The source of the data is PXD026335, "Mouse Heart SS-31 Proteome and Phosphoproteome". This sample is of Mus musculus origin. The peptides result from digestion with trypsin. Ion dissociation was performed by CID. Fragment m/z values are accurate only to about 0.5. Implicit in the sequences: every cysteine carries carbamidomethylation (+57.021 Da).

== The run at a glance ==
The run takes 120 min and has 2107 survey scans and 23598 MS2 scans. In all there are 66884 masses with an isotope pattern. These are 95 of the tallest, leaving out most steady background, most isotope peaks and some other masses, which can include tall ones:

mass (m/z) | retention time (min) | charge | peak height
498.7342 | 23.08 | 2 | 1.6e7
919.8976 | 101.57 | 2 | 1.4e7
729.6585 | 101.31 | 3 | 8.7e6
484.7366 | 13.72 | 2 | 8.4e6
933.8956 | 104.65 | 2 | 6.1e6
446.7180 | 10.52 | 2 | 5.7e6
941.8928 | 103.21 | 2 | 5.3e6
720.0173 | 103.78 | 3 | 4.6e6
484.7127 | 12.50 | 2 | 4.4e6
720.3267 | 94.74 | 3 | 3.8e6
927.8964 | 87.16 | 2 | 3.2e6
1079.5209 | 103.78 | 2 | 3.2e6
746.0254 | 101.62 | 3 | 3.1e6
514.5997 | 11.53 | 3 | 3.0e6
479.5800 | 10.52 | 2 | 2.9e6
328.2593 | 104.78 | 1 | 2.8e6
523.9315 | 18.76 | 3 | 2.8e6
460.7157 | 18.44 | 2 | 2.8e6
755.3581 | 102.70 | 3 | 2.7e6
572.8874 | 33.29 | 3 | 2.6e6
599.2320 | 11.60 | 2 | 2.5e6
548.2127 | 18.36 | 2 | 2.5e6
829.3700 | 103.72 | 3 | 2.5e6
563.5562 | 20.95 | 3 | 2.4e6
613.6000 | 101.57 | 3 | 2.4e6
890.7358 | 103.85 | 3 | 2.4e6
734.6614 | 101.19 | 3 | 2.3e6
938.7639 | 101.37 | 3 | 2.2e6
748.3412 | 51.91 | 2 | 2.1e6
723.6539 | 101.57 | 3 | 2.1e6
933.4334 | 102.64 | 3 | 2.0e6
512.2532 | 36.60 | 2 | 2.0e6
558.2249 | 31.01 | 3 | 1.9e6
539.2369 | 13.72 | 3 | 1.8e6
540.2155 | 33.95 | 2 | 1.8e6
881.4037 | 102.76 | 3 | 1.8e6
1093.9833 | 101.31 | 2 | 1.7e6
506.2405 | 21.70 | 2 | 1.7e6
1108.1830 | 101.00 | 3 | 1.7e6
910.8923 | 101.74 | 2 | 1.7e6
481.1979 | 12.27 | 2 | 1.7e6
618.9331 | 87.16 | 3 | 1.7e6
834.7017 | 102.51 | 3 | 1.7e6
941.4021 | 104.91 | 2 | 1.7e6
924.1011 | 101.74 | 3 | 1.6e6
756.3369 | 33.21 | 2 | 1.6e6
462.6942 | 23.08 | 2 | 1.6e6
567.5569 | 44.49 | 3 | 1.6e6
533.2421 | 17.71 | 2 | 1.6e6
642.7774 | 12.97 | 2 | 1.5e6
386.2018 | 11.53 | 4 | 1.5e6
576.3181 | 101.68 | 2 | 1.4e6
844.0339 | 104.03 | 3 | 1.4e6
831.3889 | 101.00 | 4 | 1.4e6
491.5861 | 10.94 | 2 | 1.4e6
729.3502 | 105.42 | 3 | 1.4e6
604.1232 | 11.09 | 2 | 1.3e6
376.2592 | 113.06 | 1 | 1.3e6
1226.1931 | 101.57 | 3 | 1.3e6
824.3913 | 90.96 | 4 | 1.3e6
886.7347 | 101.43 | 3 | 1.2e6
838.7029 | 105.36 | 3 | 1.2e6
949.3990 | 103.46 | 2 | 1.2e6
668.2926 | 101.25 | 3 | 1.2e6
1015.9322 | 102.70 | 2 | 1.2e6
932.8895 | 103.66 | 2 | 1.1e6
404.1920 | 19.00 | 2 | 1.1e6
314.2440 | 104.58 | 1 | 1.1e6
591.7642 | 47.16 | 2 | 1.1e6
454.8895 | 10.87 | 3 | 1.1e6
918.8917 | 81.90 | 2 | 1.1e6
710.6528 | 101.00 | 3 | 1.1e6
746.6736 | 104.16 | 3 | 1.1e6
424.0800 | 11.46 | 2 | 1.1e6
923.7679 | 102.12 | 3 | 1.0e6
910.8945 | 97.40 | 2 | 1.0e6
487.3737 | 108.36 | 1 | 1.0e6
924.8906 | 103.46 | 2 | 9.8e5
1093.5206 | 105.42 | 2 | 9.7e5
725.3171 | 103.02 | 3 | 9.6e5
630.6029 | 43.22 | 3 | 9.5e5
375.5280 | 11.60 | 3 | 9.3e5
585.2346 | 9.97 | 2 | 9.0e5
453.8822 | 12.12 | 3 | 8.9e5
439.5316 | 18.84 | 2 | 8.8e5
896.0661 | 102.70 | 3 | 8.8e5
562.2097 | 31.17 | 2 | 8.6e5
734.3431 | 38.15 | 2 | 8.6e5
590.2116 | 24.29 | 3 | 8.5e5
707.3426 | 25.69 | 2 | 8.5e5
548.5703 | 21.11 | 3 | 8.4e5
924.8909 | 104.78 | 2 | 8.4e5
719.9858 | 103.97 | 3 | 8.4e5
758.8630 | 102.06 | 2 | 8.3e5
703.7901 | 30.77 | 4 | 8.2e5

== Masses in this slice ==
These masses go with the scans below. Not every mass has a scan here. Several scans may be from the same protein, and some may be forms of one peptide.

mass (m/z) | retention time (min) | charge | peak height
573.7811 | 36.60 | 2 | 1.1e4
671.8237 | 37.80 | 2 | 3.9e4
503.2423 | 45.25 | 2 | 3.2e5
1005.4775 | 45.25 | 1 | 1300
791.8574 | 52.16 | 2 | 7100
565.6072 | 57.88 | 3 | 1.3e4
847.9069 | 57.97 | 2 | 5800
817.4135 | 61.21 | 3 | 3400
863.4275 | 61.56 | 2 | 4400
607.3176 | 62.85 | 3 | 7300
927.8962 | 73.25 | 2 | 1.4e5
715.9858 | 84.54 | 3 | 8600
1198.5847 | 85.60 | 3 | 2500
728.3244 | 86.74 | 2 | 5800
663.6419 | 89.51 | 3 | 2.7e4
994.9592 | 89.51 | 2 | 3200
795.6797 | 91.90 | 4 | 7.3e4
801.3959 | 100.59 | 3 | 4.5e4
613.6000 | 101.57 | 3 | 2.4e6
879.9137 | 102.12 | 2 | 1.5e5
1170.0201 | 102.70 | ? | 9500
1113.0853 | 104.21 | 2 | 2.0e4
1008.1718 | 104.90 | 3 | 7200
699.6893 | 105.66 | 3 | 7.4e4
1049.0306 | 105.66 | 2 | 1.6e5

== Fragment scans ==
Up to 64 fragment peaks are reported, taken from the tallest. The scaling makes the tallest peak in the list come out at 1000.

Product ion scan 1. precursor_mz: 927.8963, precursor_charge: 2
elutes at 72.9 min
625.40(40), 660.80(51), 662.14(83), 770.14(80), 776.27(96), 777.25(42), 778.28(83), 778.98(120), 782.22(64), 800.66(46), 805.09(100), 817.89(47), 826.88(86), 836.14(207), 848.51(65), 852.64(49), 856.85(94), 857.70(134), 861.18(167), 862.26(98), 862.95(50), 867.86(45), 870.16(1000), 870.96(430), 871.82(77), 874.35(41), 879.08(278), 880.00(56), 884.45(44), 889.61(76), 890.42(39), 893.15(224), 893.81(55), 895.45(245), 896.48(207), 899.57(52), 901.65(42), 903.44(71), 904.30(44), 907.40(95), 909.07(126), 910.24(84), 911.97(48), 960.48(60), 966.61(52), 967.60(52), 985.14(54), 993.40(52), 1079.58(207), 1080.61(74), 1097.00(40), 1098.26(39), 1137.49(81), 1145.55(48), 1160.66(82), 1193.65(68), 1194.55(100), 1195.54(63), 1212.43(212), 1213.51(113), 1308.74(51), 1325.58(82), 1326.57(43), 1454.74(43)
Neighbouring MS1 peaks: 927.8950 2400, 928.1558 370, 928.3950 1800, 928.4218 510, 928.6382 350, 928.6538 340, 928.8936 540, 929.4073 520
Fragment matches: 625.40 b6-H2O, 662.14 y5, 776.27 y6, 777.25 y6 isotope, 778.98 b14²⁺, 826.88 y14-H2O²⁺, 836.14 y14²⁺, 879.08 parent-H3PO4²⁺, 895.45 b8, 960.48 y8, 966.61 b9, 1079.58 b10, 1080.61 b10 isotope, 1193.65 b11, 1194.55 y10-H2O, 1212.43 y10, 1213.51 y10 isotope, 1308.74 b12, 1325.58 y11, 1326.57 y11 isotope, 1454.74 y12
Rank 1: AISEELDHALNDM[+15.9949]TS[+79.9663]I, 0.75; else AISEELDHALNDM[+15.9949]T[+79.9663]SI, 0.20
Too few site-determining ions to place the modification firmly.

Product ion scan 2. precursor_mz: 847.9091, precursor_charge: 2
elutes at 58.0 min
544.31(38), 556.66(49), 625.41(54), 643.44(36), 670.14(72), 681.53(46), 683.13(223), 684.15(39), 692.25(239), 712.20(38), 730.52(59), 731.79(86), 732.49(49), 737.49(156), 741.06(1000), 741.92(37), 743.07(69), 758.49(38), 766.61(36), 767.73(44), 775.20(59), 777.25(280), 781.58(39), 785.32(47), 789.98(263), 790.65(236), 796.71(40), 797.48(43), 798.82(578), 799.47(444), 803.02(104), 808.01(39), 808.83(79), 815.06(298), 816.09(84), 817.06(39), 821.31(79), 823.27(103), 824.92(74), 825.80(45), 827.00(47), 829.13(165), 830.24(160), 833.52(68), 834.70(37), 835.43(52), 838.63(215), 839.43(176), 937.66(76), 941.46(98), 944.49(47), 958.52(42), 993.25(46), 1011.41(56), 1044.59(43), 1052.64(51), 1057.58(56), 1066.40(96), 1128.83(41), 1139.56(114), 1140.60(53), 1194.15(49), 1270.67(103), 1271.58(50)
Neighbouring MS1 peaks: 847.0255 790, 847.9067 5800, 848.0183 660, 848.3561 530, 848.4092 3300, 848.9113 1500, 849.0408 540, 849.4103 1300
Fragment matches: 625.41 b6-H2O, 643.44 b6, 692.25 y13-H3PO4²⁺ or y12²⁺, 737.49 y6, 741.06 y13²⁺, 758.49 b7, 838.63 y7, 937.66 y8, 958.52 b9, 1052.64 y9, 1139.56 y10, 1140.60 y10 isotope, 1270.67 y11, 1271.58 y11 isotope
Rank 1: VDPIMSDVTPTS[+79.9663]PKK, 0.90; else VDPIMSDVTPT[+79.9663]SPKK, 0.10
Too few site-determining ions to place the modification firmly.

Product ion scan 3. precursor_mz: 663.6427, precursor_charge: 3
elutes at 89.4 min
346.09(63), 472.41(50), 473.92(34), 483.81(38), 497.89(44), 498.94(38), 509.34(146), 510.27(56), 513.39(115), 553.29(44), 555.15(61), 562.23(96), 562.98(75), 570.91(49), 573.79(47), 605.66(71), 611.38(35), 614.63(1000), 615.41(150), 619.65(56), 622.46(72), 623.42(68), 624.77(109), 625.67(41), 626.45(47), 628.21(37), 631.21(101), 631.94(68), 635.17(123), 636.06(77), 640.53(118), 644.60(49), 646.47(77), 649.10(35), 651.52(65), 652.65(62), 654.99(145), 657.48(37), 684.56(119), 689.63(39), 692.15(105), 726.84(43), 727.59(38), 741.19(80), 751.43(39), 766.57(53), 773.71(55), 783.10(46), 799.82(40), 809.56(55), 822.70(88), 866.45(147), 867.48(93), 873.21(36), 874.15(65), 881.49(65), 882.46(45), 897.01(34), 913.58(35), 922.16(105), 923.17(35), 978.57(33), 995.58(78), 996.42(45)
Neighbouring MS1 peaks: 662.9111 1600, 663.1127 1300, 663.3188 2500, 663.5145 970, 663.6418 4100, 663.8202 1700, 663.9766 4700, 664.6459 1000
Fragment matches: 509.34 y4, 510.27 y4 isotope, 513.39 b9-H3PO4²⁺, 562.23 b9²⁺, 570.91 b10-H3PO4²⁺, 622.46 y5, 631.21 parent-H3PO4³⁺, 635.17 b11-H3PO4²⁺, 651.52 b5, 684.56 b11²⁺, 692.15 b12-H3PO4²⁺, 741.19 b12²⁺, 751.43 y6, 773.71 b13-H3PO4²⁺, 822.70 b13²⁺, 866.45 y7, 867.48 y7 isotope, 873.21 b15-H3PO4²⁺, 881.49 b7, 882.46 b7 isotope, 922.16 b15²⁺, 995.58 y8, 996.42 y8 isotope
Rank 1: LEKS[+79.9663]IDDLEDELYAQK, 0.99

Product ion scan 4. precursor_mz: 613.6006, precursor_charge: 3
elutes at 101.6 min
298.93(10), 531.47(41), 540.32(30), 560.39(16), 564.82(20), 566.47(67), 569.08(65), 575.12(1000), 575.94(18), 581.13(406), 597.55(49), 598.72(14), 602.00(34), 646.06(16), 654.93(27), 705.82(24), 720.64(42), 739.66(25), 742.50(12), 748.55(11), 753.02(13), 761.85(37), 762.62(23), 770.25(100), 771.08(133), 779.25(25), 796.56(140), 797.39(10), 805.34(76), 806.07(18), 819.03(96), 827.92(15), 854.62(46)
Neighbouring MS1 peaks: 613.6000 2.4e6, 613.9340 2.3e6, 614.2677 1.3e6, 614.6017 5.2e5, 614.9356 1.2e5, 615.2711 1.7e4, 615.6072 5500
Fragment matches: 540.32 b10²⁺, 581.13 parent-H3PO4³⁺, 597.55 b11²⁺, 654.93 b12²⁺, 720.64 b13²⁺, 761.85 b14-H2O²⁺, 771.08 b14²⁺, 805.34 b15-H3PO4²⁺, 819.03 y14-H2O²⁺, 854.62 b15²⁺
Rank 1: AISEELDHALNDMTS[+79.9663]I, 0.80; else AISEELDHALNDMT[+79.9663]SI, 0.15
Too few site-determining ions to place the modification firmly.

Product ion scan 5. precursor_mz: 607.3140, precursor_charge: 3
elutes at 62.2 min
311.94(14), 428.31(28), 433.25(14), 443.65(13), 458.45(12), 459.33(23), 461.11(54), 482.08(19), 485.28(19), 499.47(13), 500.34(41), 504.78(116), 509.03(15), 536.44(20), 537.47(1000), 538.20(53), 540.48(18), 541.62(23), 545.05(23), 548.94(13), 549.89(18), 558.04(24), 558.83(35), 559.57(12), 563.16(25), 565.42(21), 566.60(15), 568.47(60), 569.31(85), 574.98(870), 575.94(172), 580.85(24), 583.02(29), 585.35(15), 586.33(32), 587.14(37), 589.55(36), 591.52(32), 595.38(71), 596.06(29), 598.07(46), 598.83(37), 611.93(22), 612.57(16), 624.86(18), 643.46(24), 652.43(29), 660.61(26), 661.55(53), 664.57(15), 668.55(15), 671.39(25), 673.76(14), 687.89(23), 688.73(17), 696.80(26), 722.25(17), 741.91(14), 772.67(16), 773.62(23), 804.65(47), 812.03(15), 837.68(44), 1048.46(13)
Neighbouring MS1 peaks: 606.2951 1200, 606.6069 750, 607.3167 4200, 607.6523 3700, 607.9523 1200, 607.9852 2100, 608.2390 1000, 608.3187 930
Fragment matches: -
Rank 1: no peptide assigned

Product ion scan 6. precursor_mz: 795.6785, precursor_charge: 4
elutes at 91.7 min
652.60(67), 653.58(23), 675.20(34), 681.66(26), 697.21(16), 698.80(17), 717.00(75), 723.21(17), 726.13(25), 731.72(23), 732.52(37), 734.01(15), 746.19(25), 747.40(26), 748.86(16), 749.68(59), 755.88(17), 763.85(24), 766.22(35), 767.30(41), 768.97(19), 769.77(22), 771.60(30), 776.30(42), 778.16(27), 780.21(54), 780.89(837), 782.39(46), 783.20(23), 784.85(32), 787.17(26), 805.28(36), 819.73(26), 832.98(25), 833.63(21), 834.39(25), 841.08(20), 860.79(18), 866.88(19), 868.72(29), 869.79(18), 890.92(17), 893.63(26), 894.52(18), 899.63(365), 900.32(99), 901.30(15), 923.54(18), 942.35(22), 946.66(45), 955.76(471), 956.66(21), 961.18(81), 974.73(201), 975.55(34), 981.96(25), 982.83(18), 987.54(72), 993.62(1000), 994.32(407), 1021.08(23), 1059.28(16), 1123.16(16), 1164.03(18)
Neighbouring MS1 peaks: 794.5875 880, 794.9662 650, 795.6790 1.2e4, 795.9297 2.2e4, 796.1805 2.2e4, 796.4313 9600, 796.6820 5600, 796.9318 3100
Fragment matches: 652.60 y6, 653.58 y6 isotope, 899.63 y26³⁺ or b29-H3PO4³⁺, 946.66 y18²⁺, 993.62 y30³⁺
Rank 1: TTGGPAPVVRPAIAGVATTTSLRADS[+79.9663]PPAVIR, 0.75; else TTGGPAPVVRPAIAGVATTTS[+79.9663]LRADSPPAVIR, 0.10; else TTGGPAPVVRPAIAGVATTT[+79.9663]SLRADSPPAVIR, 0.05
Too few site-determining ions to place the modification firmly.

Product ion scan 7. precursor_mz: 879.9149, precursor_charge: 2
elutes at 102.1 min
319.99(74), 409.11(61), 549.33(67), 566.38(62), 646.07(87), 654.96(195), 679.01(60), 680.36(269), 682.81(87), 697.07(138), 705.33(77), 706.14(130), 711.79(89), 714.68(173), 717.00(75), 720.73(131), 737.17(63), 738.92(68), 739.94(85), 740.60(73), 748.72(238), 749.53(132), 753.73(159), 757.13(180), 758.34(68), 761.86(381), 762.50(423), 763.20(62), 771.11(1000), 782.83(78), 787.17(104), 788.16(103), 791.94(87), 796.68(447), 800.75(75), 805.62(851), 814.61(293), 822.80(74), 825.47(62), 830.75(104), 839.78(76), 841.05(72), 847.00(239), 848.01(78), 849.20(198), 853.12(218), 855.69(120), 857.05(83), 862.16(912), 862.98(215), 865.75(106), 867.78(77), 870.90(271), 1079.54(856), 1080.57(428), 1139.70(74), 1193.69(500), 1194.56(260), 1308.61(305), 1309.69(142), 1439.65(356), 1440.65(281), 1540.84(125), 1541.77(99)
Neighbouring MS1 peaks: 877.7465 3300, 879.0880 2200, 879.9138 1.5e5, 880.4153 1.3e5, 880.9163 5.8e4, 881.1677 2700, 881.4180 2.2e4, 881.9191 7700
Fragment matches: 566.38 y5, 654.96 b12²⁺, 680.36 y6, 758.34 b7, 771.11 b14²⁺, 814.61 b15²⁺, 870.90 parent-H2O²⁺, 1079.54 b10, 1080.57 b10 isotope, 1193.69 b11, 1194.56 b11 isotope, 1308.61 b12, 1309.69 b12 isotope, 1439.65 b13, 1440.65 b13 isotope, 1540.84 b14, 1541.77 b14 isotope
Rank 1: AISEELDHALNDMTSI, 0.99

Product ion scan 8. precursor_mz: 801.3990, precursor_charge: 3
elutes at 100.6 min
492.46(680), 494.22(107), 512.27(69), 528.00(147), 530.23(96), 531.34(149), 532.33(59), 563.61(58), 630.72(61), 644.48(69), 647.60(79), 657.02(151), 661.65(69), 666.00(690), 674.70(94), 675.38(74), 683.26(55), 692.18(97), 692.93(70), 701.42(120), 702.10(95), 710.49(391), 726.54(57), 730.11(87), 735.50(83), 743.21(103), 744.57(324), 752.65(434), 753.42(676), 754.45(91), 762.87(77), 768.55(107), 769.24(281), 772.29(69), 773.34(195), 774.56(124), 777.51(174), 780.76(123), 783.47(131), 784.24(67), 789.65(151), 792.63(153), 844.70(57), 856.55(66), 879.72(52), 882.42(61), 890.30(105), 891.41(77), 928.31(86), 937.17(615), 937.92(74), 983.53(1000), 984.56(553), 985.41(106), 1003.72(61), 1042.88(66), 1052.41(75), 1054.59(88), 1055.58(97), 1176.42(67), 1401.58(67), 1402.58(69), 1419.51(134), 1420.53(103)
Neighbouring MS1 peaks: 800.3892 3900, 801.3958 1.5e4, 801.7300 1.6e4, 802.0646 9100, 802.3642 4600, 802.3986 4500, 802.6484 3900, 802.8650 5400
Fragment matches: 492.46 y9²⁺, 512.27 b5-H2O, 528.00 y10²⁺, 530.23 b5, 531.34 y5, 532.33 y5 isotope, 563.61 y11²⁺, 644.48 y6, 666.00 b13-H2O²⁺, 674.70 b13²⁺, 692.18 y14²⁺, 701.42 b14-H2O²⁺, 710.49 b14²⁺, 773.34 y7, 937.17 y18²⁺, 983.53 y9, 984.56 y9 isotope, 1054.59 y10, 1176.42 b11, 1401.58 b14-H2O, 1402.58 b14-H2O isotope, 1419.51 b14, 1420.53 b14 isotope
Rank 1: ETPTTPS[+79.9663]PEGVTAAPLEIPISSK, 0.80

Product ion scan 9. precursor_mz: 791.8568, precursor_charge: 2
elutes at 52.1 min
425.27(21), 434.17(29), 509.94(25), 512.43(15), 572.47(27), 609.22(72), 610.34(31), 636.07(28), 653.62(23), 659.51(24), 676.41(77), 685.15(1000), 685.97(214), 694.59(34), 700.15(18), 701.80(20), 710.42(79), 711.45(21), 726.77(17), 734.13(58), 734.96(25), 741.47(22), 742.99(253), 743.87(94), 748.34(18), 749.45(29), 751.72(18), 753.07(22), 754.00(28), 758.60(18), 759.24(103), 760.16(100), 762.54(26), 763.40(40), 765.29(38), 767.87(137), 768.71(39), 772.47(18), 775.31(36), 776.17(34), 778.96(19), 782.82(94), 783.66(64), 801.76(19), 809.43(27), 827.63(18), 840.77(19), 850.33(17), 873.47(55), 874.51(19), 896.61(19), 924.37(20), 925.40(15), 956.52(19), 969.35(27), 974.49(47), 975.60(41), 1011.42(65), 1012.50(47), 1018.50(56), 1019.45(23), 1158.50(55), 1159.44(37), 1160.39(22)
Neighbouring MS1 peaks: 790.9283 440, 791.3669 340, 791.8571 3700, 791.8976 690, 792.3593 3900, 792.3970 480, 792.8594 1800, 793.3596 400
Fragment matches: 425.27 b4, 609.22 y5, 610.34 y5 isotope, 685.15 y12²⁺, 710.42 y6, 742.99 parent-H3PO4²⁺, 782.82 parent-H2O²⁺, 809.43 y7, 873.47 b8, 874.51 b8 isotope, 924.37 y8, 925.40 y8 isotope, 974.49 b9, 1011.42 y9, 1012.50 y9 isotope, 1158.50 y10, 1159.44 y10 isotope
Rank 1: VDPIM[+15.9949]SDVTPTS[+79.9663]PK, 0.85; else VDPIM[+15.9949]SDVTPT[+79.9663]SPK, 0.10
Too few site-determining ions to place the modification firmly.

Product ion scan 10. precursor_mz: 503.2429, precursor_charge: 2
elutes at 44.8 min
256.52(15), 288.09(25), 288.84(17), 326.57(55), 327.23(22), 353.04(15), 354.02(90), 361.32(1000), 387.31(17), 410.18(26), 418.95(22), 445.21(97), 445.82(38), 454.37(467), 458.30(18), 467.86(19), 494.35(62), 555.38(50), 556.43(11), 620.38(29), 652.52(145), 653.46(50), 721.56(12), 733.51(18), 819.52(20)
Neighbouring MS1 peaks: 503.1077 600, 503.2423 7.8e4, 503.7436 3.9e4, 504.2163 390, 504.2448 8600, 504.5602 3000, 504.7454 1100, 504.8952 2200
Fragment matches: 288.09 y2, 353.04 b4-H3PO4, 354.02 b3, 361.32 y7-H3PO4²⁺, 387.31 y3, 410.18 y7²⁺, 418.95 y8-H3PO4²⁺, 454.37 parent-H3PO4²⁺, 494.35 parent-H2O²⁺, 555.38 y5, 556.43 y5 isotope, 620.38 b7-H3PO4, 652.52 y6, 653.46 y6 isotope, 721.56 y7-H3PO4, 733.51 b8-H3PO4, 819.52 y7
Rank 1: ADS[+79.9663]PPAVIR, 0.99

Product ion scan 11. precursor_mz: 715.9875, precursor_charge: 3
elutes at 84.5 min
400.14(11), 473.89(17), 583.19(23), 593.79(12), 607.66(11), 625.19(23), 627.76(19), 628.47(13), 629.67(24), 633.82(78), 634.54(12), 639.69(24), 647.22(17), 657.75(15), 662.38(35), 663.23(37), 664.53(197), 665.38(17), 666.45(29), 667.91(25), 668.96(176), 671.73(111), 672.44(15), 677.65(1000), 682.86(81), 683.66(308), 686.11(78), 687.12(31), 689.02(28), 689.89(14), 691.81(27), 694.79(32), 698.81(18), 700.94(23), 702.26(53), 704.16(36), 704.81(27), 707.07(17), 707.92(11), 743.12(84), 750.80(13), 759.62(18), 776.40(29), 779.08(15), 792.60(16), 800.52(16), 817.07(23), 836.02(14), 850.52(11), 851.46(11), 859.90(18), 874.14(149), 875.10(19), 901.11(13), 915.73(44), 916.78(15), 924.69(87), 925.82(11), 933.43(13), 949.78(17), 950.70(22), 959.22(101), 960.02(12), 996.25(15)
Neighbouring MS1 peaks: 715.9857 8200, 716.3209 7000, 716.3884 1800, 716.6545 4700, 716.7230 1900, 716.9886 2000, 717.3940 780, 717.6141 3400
Fragment matches: 662.38 y5, 663.23 y11²⁺, 677.65 b12-NH3²⁺, 683.66 parent-H3PO4³⁺, 686.11 b12²⁺, 743.12 b13²⁺, 776.40 y6, 874.14 b15²⁺, 924.69 b16²⁺, 959.22 b17-H3PO4²⁺
Rank 1: YKAISEELDHALNDM[+15.9949]TS[+79.9663]I, 0.70; else YKAISEELDHALNDM[+15.9949]T[+79.9663]SI, 0.25
Too few site-determining ions to place the modification firmly.

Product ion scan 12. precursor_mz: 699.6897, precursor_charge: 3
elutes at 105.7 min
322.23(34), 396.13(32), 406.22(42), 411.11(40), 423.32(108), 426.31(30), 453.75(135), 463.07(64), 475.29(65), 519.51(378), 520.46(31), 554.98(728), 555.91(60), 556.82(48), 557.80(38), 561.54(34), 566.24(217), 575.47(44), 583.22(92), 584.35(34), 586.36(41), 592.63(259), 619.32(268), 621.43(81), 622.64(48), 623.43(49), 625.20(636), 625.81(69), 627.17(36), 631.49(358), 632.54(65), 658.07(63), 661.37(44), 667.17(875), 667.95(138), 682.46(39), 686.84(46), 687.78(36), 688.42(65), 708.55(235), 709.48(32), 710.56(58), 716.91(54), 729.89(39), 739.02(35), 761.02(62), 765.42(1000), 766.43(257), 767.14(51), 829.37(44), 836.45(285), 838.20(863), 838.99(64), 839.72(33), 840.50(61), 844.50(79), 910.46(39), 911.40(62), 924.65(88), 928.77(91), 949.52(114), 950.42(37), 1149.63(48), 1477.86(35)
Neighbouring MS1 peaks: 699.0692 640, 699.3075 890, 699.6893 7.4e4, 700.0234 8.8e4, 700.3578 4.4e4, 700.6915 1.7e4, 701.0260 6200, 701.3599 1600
Fragment matches: 322.23 b3, 406.22 b4-NH3, 411.11 y3, 423.32 b4, 475.29 y9²⁺, 566.24 b11-H2O²⁺ or b11-NH3²⁺, 583.22 y12-H3PO4²⁺, 621.43 y5 or a6, 631.49 b12²⁺, 708.55 y6, 709.48 y6 isotope, 739.02 b15²⁺, 765.42 y7, 766.43 y7 isotope, 836.45 y8, 838.20 y16²⁺, 839.72 y17-H3PO4²⁺, 928.77 y18-NH3²⁺, 949.52 y9, 950.42 y9 isotope
Rank 1: [-17.0265]-QIPTPEDAVTILAGSPLS[+79.9663]PK, 0.90; else [-17.0265]-QIPTPEDAVTILAGS[+79.9663]PLSPK, 0.05
Too few site-determining ions to place the modification firmly.

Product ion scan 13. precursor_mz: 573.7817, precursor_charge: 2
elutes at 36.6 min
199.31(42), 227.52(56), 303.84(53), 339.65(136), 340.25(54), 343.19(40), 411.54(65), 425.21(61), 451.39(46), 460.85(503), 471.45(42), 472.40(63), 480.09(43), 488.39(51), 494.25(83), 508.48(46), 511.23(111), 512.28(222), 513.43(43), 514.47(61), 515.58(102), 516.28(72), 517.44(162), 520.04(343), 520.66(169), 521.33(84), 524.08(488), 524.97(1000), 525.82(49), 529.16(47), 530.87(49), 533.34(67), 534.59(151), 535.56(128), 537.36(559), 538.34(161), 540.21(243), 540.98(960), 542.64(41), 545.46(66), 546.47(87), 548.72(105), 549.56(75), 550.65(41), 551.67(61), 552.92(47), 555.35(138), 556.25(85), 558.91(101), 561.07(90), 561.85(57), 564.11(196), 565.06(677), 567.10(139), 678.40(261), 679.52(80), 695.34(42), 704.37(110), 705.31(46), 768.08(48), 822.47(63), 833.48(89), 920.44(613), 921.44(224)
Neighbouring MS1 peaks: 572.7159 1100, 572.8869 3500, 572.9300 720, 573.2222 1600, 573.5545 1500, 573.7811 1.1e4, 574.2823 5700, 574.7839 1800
Fragment matches: 199.31 a2, 343.19 y3, 425.21 b4-H2O, 460.85 y8²⁺, 512.28 b5-H3PO4, 513.43 b5-H3PO4 isotope, 517.44 y9²⁺, 524.97 parent-H3PO4²⁺, 537.36 y5, 538.34 y5 isotope, 565.06 parent-H2O²⁺, 704.37 y6, 705.31 y6 isotope, 822.47 y8-H3PO4, 833.48 y7, 920.44 y8, 921.44 y8 isotope
Rank 1: ILSES[+79.9663]PPPAR, 0.98

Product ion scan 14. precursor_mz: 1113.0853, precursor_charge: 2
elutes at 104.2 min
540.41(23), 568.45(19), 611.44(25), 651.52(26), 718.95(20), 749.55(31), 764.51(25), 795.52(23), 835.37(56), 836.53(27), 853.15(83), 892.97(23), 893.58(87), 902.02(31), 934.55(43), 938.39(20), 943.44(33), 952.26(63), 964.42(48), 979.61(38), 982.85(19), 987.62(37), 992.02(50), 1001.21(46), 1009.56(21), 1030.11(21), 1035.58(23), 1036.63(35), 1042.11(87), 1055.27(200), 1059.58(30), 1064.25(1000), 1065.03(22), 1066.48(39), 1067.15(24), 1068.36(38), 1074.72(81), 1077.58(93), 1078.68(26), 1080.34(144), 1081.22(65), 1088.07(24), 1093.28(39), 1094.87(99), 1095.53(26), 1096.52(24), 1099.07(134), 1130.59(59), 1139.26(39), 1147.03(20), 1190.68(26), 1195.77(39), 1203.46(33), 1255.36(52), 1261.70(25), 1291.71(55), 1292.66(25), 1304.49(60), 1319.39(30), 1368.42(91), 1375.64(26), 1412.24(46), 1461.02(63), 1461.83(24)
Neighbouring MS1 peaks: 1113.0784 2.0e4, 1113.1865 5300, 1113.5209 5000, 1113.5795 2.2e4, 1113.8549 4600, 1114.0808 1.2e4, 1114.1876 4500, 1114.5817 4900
Compared with scan 12, the neutral mass is about 128.11 Da heavier. Moved by the same mass, divided by the ion's charge: that scan's y7 to 893.58 (y8 here), y8 to 964.42 (y9 here), y9 to 1077.58 (y10 here), y16²⁺ to 902.02 (y17²⁺ here).
Fragment matches: 651.52 y6-H3PO4, 749.55 y6, 795.52 y8-H3PO4, 835.37 b8, 853.15 y17-H3PO4²⁺, 893.58 y8, 902.02 y17²⁺, 934.55 b9, 964.42 y9, 979.61 y10-H3PO4, 1035.58 b10, 1059.58 y10-H2O, 1064.25 parent-H3PO4²⁺, 1077.58 y10, 1078.68 y10 isotope, 1130.59 b11-H2O, 1190.68 y11, 1261.70 b12, 1291.71 y12
Rank 1: [-17.0265]-QIPTPEDAVTILAGSPLS[+79.9663]PKK, 0.80; else [-17.0265]-QIPTPEDAVTILAGS[+79.9663]PLSPKK, 0.10
Too few site-determining ions to place the modification firmly.

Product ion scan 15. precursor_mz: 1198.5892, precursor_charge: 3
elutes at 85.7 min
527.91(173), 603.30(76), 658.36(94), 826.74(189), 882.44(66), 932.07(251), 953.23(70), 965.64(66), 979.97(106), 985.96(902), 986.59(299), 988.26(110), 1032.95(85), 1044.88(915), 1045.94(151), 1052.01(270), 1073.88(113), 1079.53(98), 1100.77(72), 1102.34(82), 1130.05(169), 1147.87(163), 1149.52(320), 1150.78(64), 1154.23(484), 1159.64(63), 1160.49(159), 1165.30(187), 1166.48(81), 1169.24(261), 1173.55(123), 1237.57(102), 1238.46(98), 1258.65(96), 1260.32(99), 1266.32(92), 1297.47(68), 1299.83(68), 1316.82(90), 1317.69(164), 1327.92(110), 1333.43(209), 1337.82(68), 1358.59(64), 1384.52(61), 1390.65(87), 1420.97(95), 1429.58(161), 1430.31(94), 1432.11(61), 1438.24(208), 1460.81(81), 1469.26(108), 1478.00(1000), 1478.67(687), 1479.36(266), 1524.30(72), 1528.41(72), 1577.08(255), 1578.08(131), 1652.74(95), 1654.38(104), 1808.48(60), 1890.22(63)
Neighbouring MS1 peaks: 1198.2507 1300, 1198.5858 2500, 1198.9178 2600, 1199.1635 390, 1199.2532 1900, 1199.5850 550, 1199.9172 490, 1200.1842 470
Fragment matches: 527.91 y9²⁺, 658.36 y5, 826.74 y15²⁺, 932.07 y17²⁺, 953.23 y27³⁺, 965.64 y8-H2O, 985.96 y28³⁺, 1044.88 y19²⁺, 1159.64 b12-NH3, 1237.57 y23²⁺, 1266.32 y24²⁺, 1316.82 y25²⁺, 1358.59 b14-H2O, 1429.58 y27²⁺, 1478.00 y28²⁺, 1528.41 y29²⁺, 1577.08 y30²⁺, 1652.74 b32²⁺
Rank 1: TAST[+79.9663]PTPPQTGGSLEPQPNGESPQVAVIIRPDDR via the M+1 peak, 0.45; else TAS[+79.9663]TPTPPQTGGSLEPQPNGESPQVAVIIRPDDR via the M+1 peak, 0.25; else T[+79.9663]ASTPTPPQTGGSLEPQPNGESPQVAVIIRPDDR via the M+1 peak, 0.15
Too few site-determining ions to place the modification firmly.

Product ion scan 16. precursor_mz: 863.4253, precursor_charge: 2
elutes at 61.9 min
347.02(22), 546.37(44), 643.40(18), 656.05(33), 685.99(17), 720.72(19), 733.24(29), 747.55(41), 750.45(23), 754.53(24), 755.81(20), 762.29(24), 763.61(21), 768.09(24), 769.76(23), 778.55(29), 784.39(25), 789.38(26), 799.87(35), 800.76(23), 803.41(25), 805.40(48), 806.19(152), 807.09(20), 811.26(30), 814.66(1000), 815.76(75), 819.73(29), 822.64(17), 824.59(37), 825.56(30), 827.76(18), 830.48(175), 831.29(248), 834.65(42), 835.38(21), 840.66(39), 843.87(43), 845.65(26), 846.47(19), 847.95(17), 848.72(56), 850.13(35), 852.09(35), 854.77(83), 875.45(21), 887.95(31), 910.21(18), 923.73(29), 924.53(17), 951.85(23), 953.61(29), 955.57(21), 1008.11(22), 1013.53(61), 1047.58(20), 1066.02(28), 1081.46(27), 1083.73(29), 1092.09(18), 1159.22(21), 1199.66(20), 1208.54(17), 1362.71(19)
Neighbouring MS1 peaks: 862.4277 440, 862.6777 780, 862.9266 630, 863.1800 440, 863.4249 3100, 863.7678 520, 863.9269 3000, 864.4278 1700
Fragment matches: 347.02 y3, 546.37 y5, 814.66 parent-H3PO4²⁺, 840.66 b8-H3PO4, 953.61 b9-H3PO4
Rank 1: TVTNNLKS[+79.9663]LEAQAEK, 0.98

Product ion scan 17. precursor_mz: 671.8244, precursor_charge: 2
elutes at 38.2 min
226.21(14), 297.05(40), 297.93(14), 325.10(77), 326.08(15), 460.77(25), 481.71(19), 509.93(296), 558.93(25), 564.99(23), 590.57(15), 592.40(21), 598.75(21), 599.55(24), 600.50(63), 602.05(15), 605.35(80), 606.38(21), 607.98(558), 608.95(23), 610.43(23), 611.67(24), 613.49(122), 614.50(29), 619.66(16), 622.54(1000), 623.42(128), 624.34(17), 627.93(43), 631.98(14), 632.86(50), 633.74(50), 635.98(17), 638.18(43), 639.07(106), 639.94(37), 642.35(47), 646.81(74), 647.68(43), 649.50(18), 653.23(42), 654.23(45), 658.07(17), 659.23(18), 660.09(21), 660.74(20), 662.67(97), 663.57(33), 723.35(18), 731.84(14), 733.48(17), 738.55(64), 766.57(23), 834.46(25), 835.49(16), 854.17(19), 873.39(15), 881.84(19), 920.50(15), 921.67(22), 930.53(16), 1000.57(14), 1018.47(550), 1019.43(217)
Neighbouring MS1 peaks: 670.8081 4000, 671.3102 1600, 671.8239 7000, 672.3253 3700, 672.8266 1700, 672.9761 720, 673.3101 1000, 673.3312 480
Fragment matches: 325.10 b4, 509.93 y10²⁺, 558.93 y12-H3PO4²⁺, 592.40 b7-H2O, 605.35 y5, 606.38 y5 isotope, 607.98 y12²⁺, 610.43 b7, 622.54 parent-H3PO4²⁺, 662.67 parent-H2O²⁺, 738.55 b9, 834.46 y8, 920.50 y10-H3PO4, 1018.47 y10, 1019.43 y10 isotope
Rank 1: GAPVPSTGAPPS[+79.9663]PK, 0.99

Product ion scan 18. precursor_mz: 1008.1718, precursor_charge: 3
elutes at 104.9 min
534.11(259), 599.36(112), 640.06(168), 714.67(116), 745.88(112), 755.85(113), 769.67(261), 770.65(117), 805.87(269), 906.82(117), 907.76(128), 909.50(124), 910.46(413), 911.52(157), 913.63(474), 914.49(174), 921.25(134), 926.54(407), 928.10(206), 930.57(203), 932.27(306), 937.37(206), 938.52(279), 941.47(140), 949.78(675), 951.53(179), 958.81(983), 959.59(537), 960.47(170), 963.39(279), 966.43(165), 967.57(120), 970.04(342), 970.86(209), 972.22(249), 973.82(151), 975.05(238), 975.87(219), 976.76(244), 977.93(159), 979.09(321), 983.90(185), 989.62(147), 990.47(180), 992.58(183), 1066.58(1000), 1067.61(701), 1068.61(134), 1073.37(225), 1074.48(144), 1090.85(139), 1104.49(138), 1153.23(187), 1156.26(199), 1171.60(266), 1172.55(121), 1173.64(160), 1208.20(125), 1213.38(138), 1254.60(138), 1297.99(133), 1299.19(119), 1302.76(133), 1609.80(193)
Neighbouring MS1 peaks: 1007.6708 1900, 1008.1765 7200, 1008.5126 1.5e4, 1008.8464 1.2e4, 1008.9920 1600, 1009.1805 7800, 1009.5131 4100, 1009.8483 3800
Fragment matches: 534.11 y11²⁺, 599.36 y6, 755.85 b15²⁺, 769.67 y8, 770.65 y8 isotope, 805.87 b16²⁺, 910.46 b11-H3PO4, 911.52 b11-H3PO4 isotope, 913.63 b18-H2O²⁺, 926.54 y18²⁺, 951.53 y10-H2O, 970.04 b19-H2O²⁺, 979.09 b19²⁺, 990.47 b11-H2O, 1066.58 y11, 1067.61 y11 isotope, 1156.26 b23²⁺, 1171.60 b12, 1172.55 b12 isotope, 1297.99 b26²⁺, 1609.80 b16
Rank 1: GSALSGASS[+79.9663]PLYPLEVSFLPEAGLAVQGPK, 0.35; else GSALSGAS[+79.9663]SPLYPLEVSFLPEAGLAVQGPK, 0.10; else GSALS[+79.9663]GASSPLYPLEVSFLPEAGLAVQGPK, 0.05; else GS[+79.9663]ALSGASSPLYPLEVSFLPEAGLAVQGPK, 0.05
Too few site-determining ions to place the modification firmly.

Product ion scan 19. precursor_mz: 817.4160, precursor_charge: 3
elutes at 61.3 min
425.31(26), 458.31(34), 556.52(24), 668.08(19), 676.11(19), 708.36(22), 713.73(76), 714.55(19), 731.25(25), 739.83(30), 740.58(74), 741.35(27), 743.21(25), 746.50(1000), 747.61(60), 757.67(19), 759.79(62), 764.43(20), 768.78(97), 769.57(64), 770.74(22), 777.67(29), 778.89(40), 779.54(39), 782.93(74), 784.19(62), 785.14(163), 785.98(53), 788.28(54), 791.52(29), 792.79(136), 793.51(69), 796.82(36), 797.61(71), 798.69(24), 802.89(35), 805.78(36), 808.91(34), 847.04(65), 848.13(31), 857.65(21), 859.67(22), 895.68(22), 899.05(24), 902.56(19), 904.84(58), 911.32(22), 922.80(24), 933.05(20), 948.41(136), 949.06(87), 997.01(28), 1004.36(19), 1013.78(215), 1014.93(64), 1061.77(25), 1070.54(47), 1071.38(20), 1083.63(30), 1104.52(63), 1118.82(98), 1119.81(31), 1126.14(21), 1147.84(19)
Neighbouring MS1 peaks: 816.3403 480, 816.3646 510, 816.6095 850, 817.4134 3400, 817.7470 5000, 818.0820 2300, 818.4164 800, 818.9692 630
Fragment matches: 425.31 b4, 746.50 y21³⁺ or y14²⁺, 768.78 b22³⁺, 785.14 parent-H3PO4³⁺, 847.04 y16²⁺, 899.05 y18-H3PO4²⁺, 902.56 y9, 948.41 y18²⁺, 1013.78 y19²⁺, 1118.82 y21²⁺
Rank 1: VDPIMSDVTPTS[+79.9663]PKKTSATAVPK, 0.65; else VDPIMSDVTPTSPKKTS[+79.9663]ATAVPK, 0.10; else VDPIMSDVT[+79.9663]PTSPKKTSATAVPK, 0.10; else VDPIMSDVTPT[+79.9663]SPKKTSATAVPK, 0.05
Too few site-determining ions to place the modification firmly.

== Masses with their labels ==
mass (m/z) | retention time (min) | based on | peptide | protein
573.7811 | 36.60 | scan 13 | ILSES[+79.9663]PPPAR | Trim72
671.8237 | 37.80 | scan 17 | GAPVPSTGAPPS[+79.9663]PK | Naca
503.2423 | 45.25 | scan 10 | ADS[+79.9663]PPAVIR | Naca
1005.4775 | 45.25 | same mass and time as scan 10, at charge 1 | ADS[+79.9663]PPAVIR | Naca
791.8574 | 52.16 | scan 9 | VDPIM[+15.9949]SDVTPTS[+79.9663]PK (site uncertain) | Naca
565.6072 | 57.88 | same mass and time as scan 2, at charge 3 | VDPIMSDVTPTS[+79.9663]PKK (site uncertain) | Naca
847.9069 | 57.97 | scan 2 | VDPIMSDVTPTS[+79.9663]PKK (site uncertain) | Naca
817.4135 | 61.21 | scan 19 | VDPIMSDVTPTS[+79.9663]PKKTSATAVPK (site uncertain) | Naca
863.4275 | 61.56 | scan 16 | TVTNNLKS[+79.9663]LEAQAEK | Tpm1
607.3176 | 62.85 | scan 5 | unknown | -
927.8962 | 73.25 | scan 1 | AISEELDHALNDM[+15.9949]TS[+79.9663]I (site uncertain) | Tpm1
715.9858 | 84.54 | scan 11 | YKAISEELDHALNDM[+15.9949]TS[+79.9663]I (site uncertain) | Tpm1
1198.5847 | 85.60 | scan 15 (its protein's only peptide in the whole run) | TAST[+79.9663]PTPPQTGGSLEPQPNGESPQVAVIIRPDDR via the M+1 peak (site uncertain) | Eif4g1 (rests on one peptide)
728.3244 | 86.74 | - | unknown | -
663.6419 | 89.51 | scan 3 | LEKS[+79.9663]IDDLEDELYAQK | Tpm1
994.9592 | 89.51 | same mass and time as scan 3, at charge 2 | LEKS[+79.9663]IDDLEDELYAQK | Tpm1
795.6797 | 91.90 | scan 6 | TTGGPAPVVRPAIAGVATTTSLRADS[+79.9663]PPAVIR (site uncertain) | Naca
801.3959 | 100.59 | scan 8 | ETPTTPS[+79.9663]PEGVTAAPLEIPISSK (uncertain) | Naca, if the peptide is right
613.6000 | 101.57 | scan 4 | AISEELDHALNDMTS[+79.9663]I (site uncertain) | Tpm1
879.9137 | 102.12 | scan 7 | AISEELDHALNDMTSI | Tpm1
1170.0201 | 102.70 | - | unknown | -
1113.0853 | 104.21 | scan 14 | [-17.0265]-QIPTPEDAVTILAGSPLS[+79.9663]PKK (site uncertain) | Naca
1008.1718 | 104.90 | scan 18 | GSALSGASS[+79.9663]PLYPLEVSFLPEAGLAVQGPK (only a guess) | Naca, if the peptide is right
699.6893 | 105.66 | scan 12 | [-17.0265]-QIPTPEDAVTILAGSPLS[+79.9663]PK (site uncertain) | Naca
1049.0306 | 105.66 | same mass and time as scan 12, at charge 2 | [-17.0265]-QIPTPEDAVTILAGSPLS[+79.9663]PK (site uncertain) | Naca

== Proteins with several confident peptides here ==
- Scans 1, 3, 4, 7, 11 and 16: 4 peptides of Tropomyosin alpha-1 chain (Tpm1, P58771). These scans cover residues 199-213, 249-264 and 267-284 of its 284 residues.
- Scans 2, 6, 9, 10, 12, 14, 17 and 19: 8 peptides of Nascent polypeptide-associated complex subunit alpha, muscle-specific form (Naca, P70670). These scans cover residues 540-571, 754-767, 811-833 and 1160-1180 of its 2187 residues. Scans 8 and 18 may belong here too.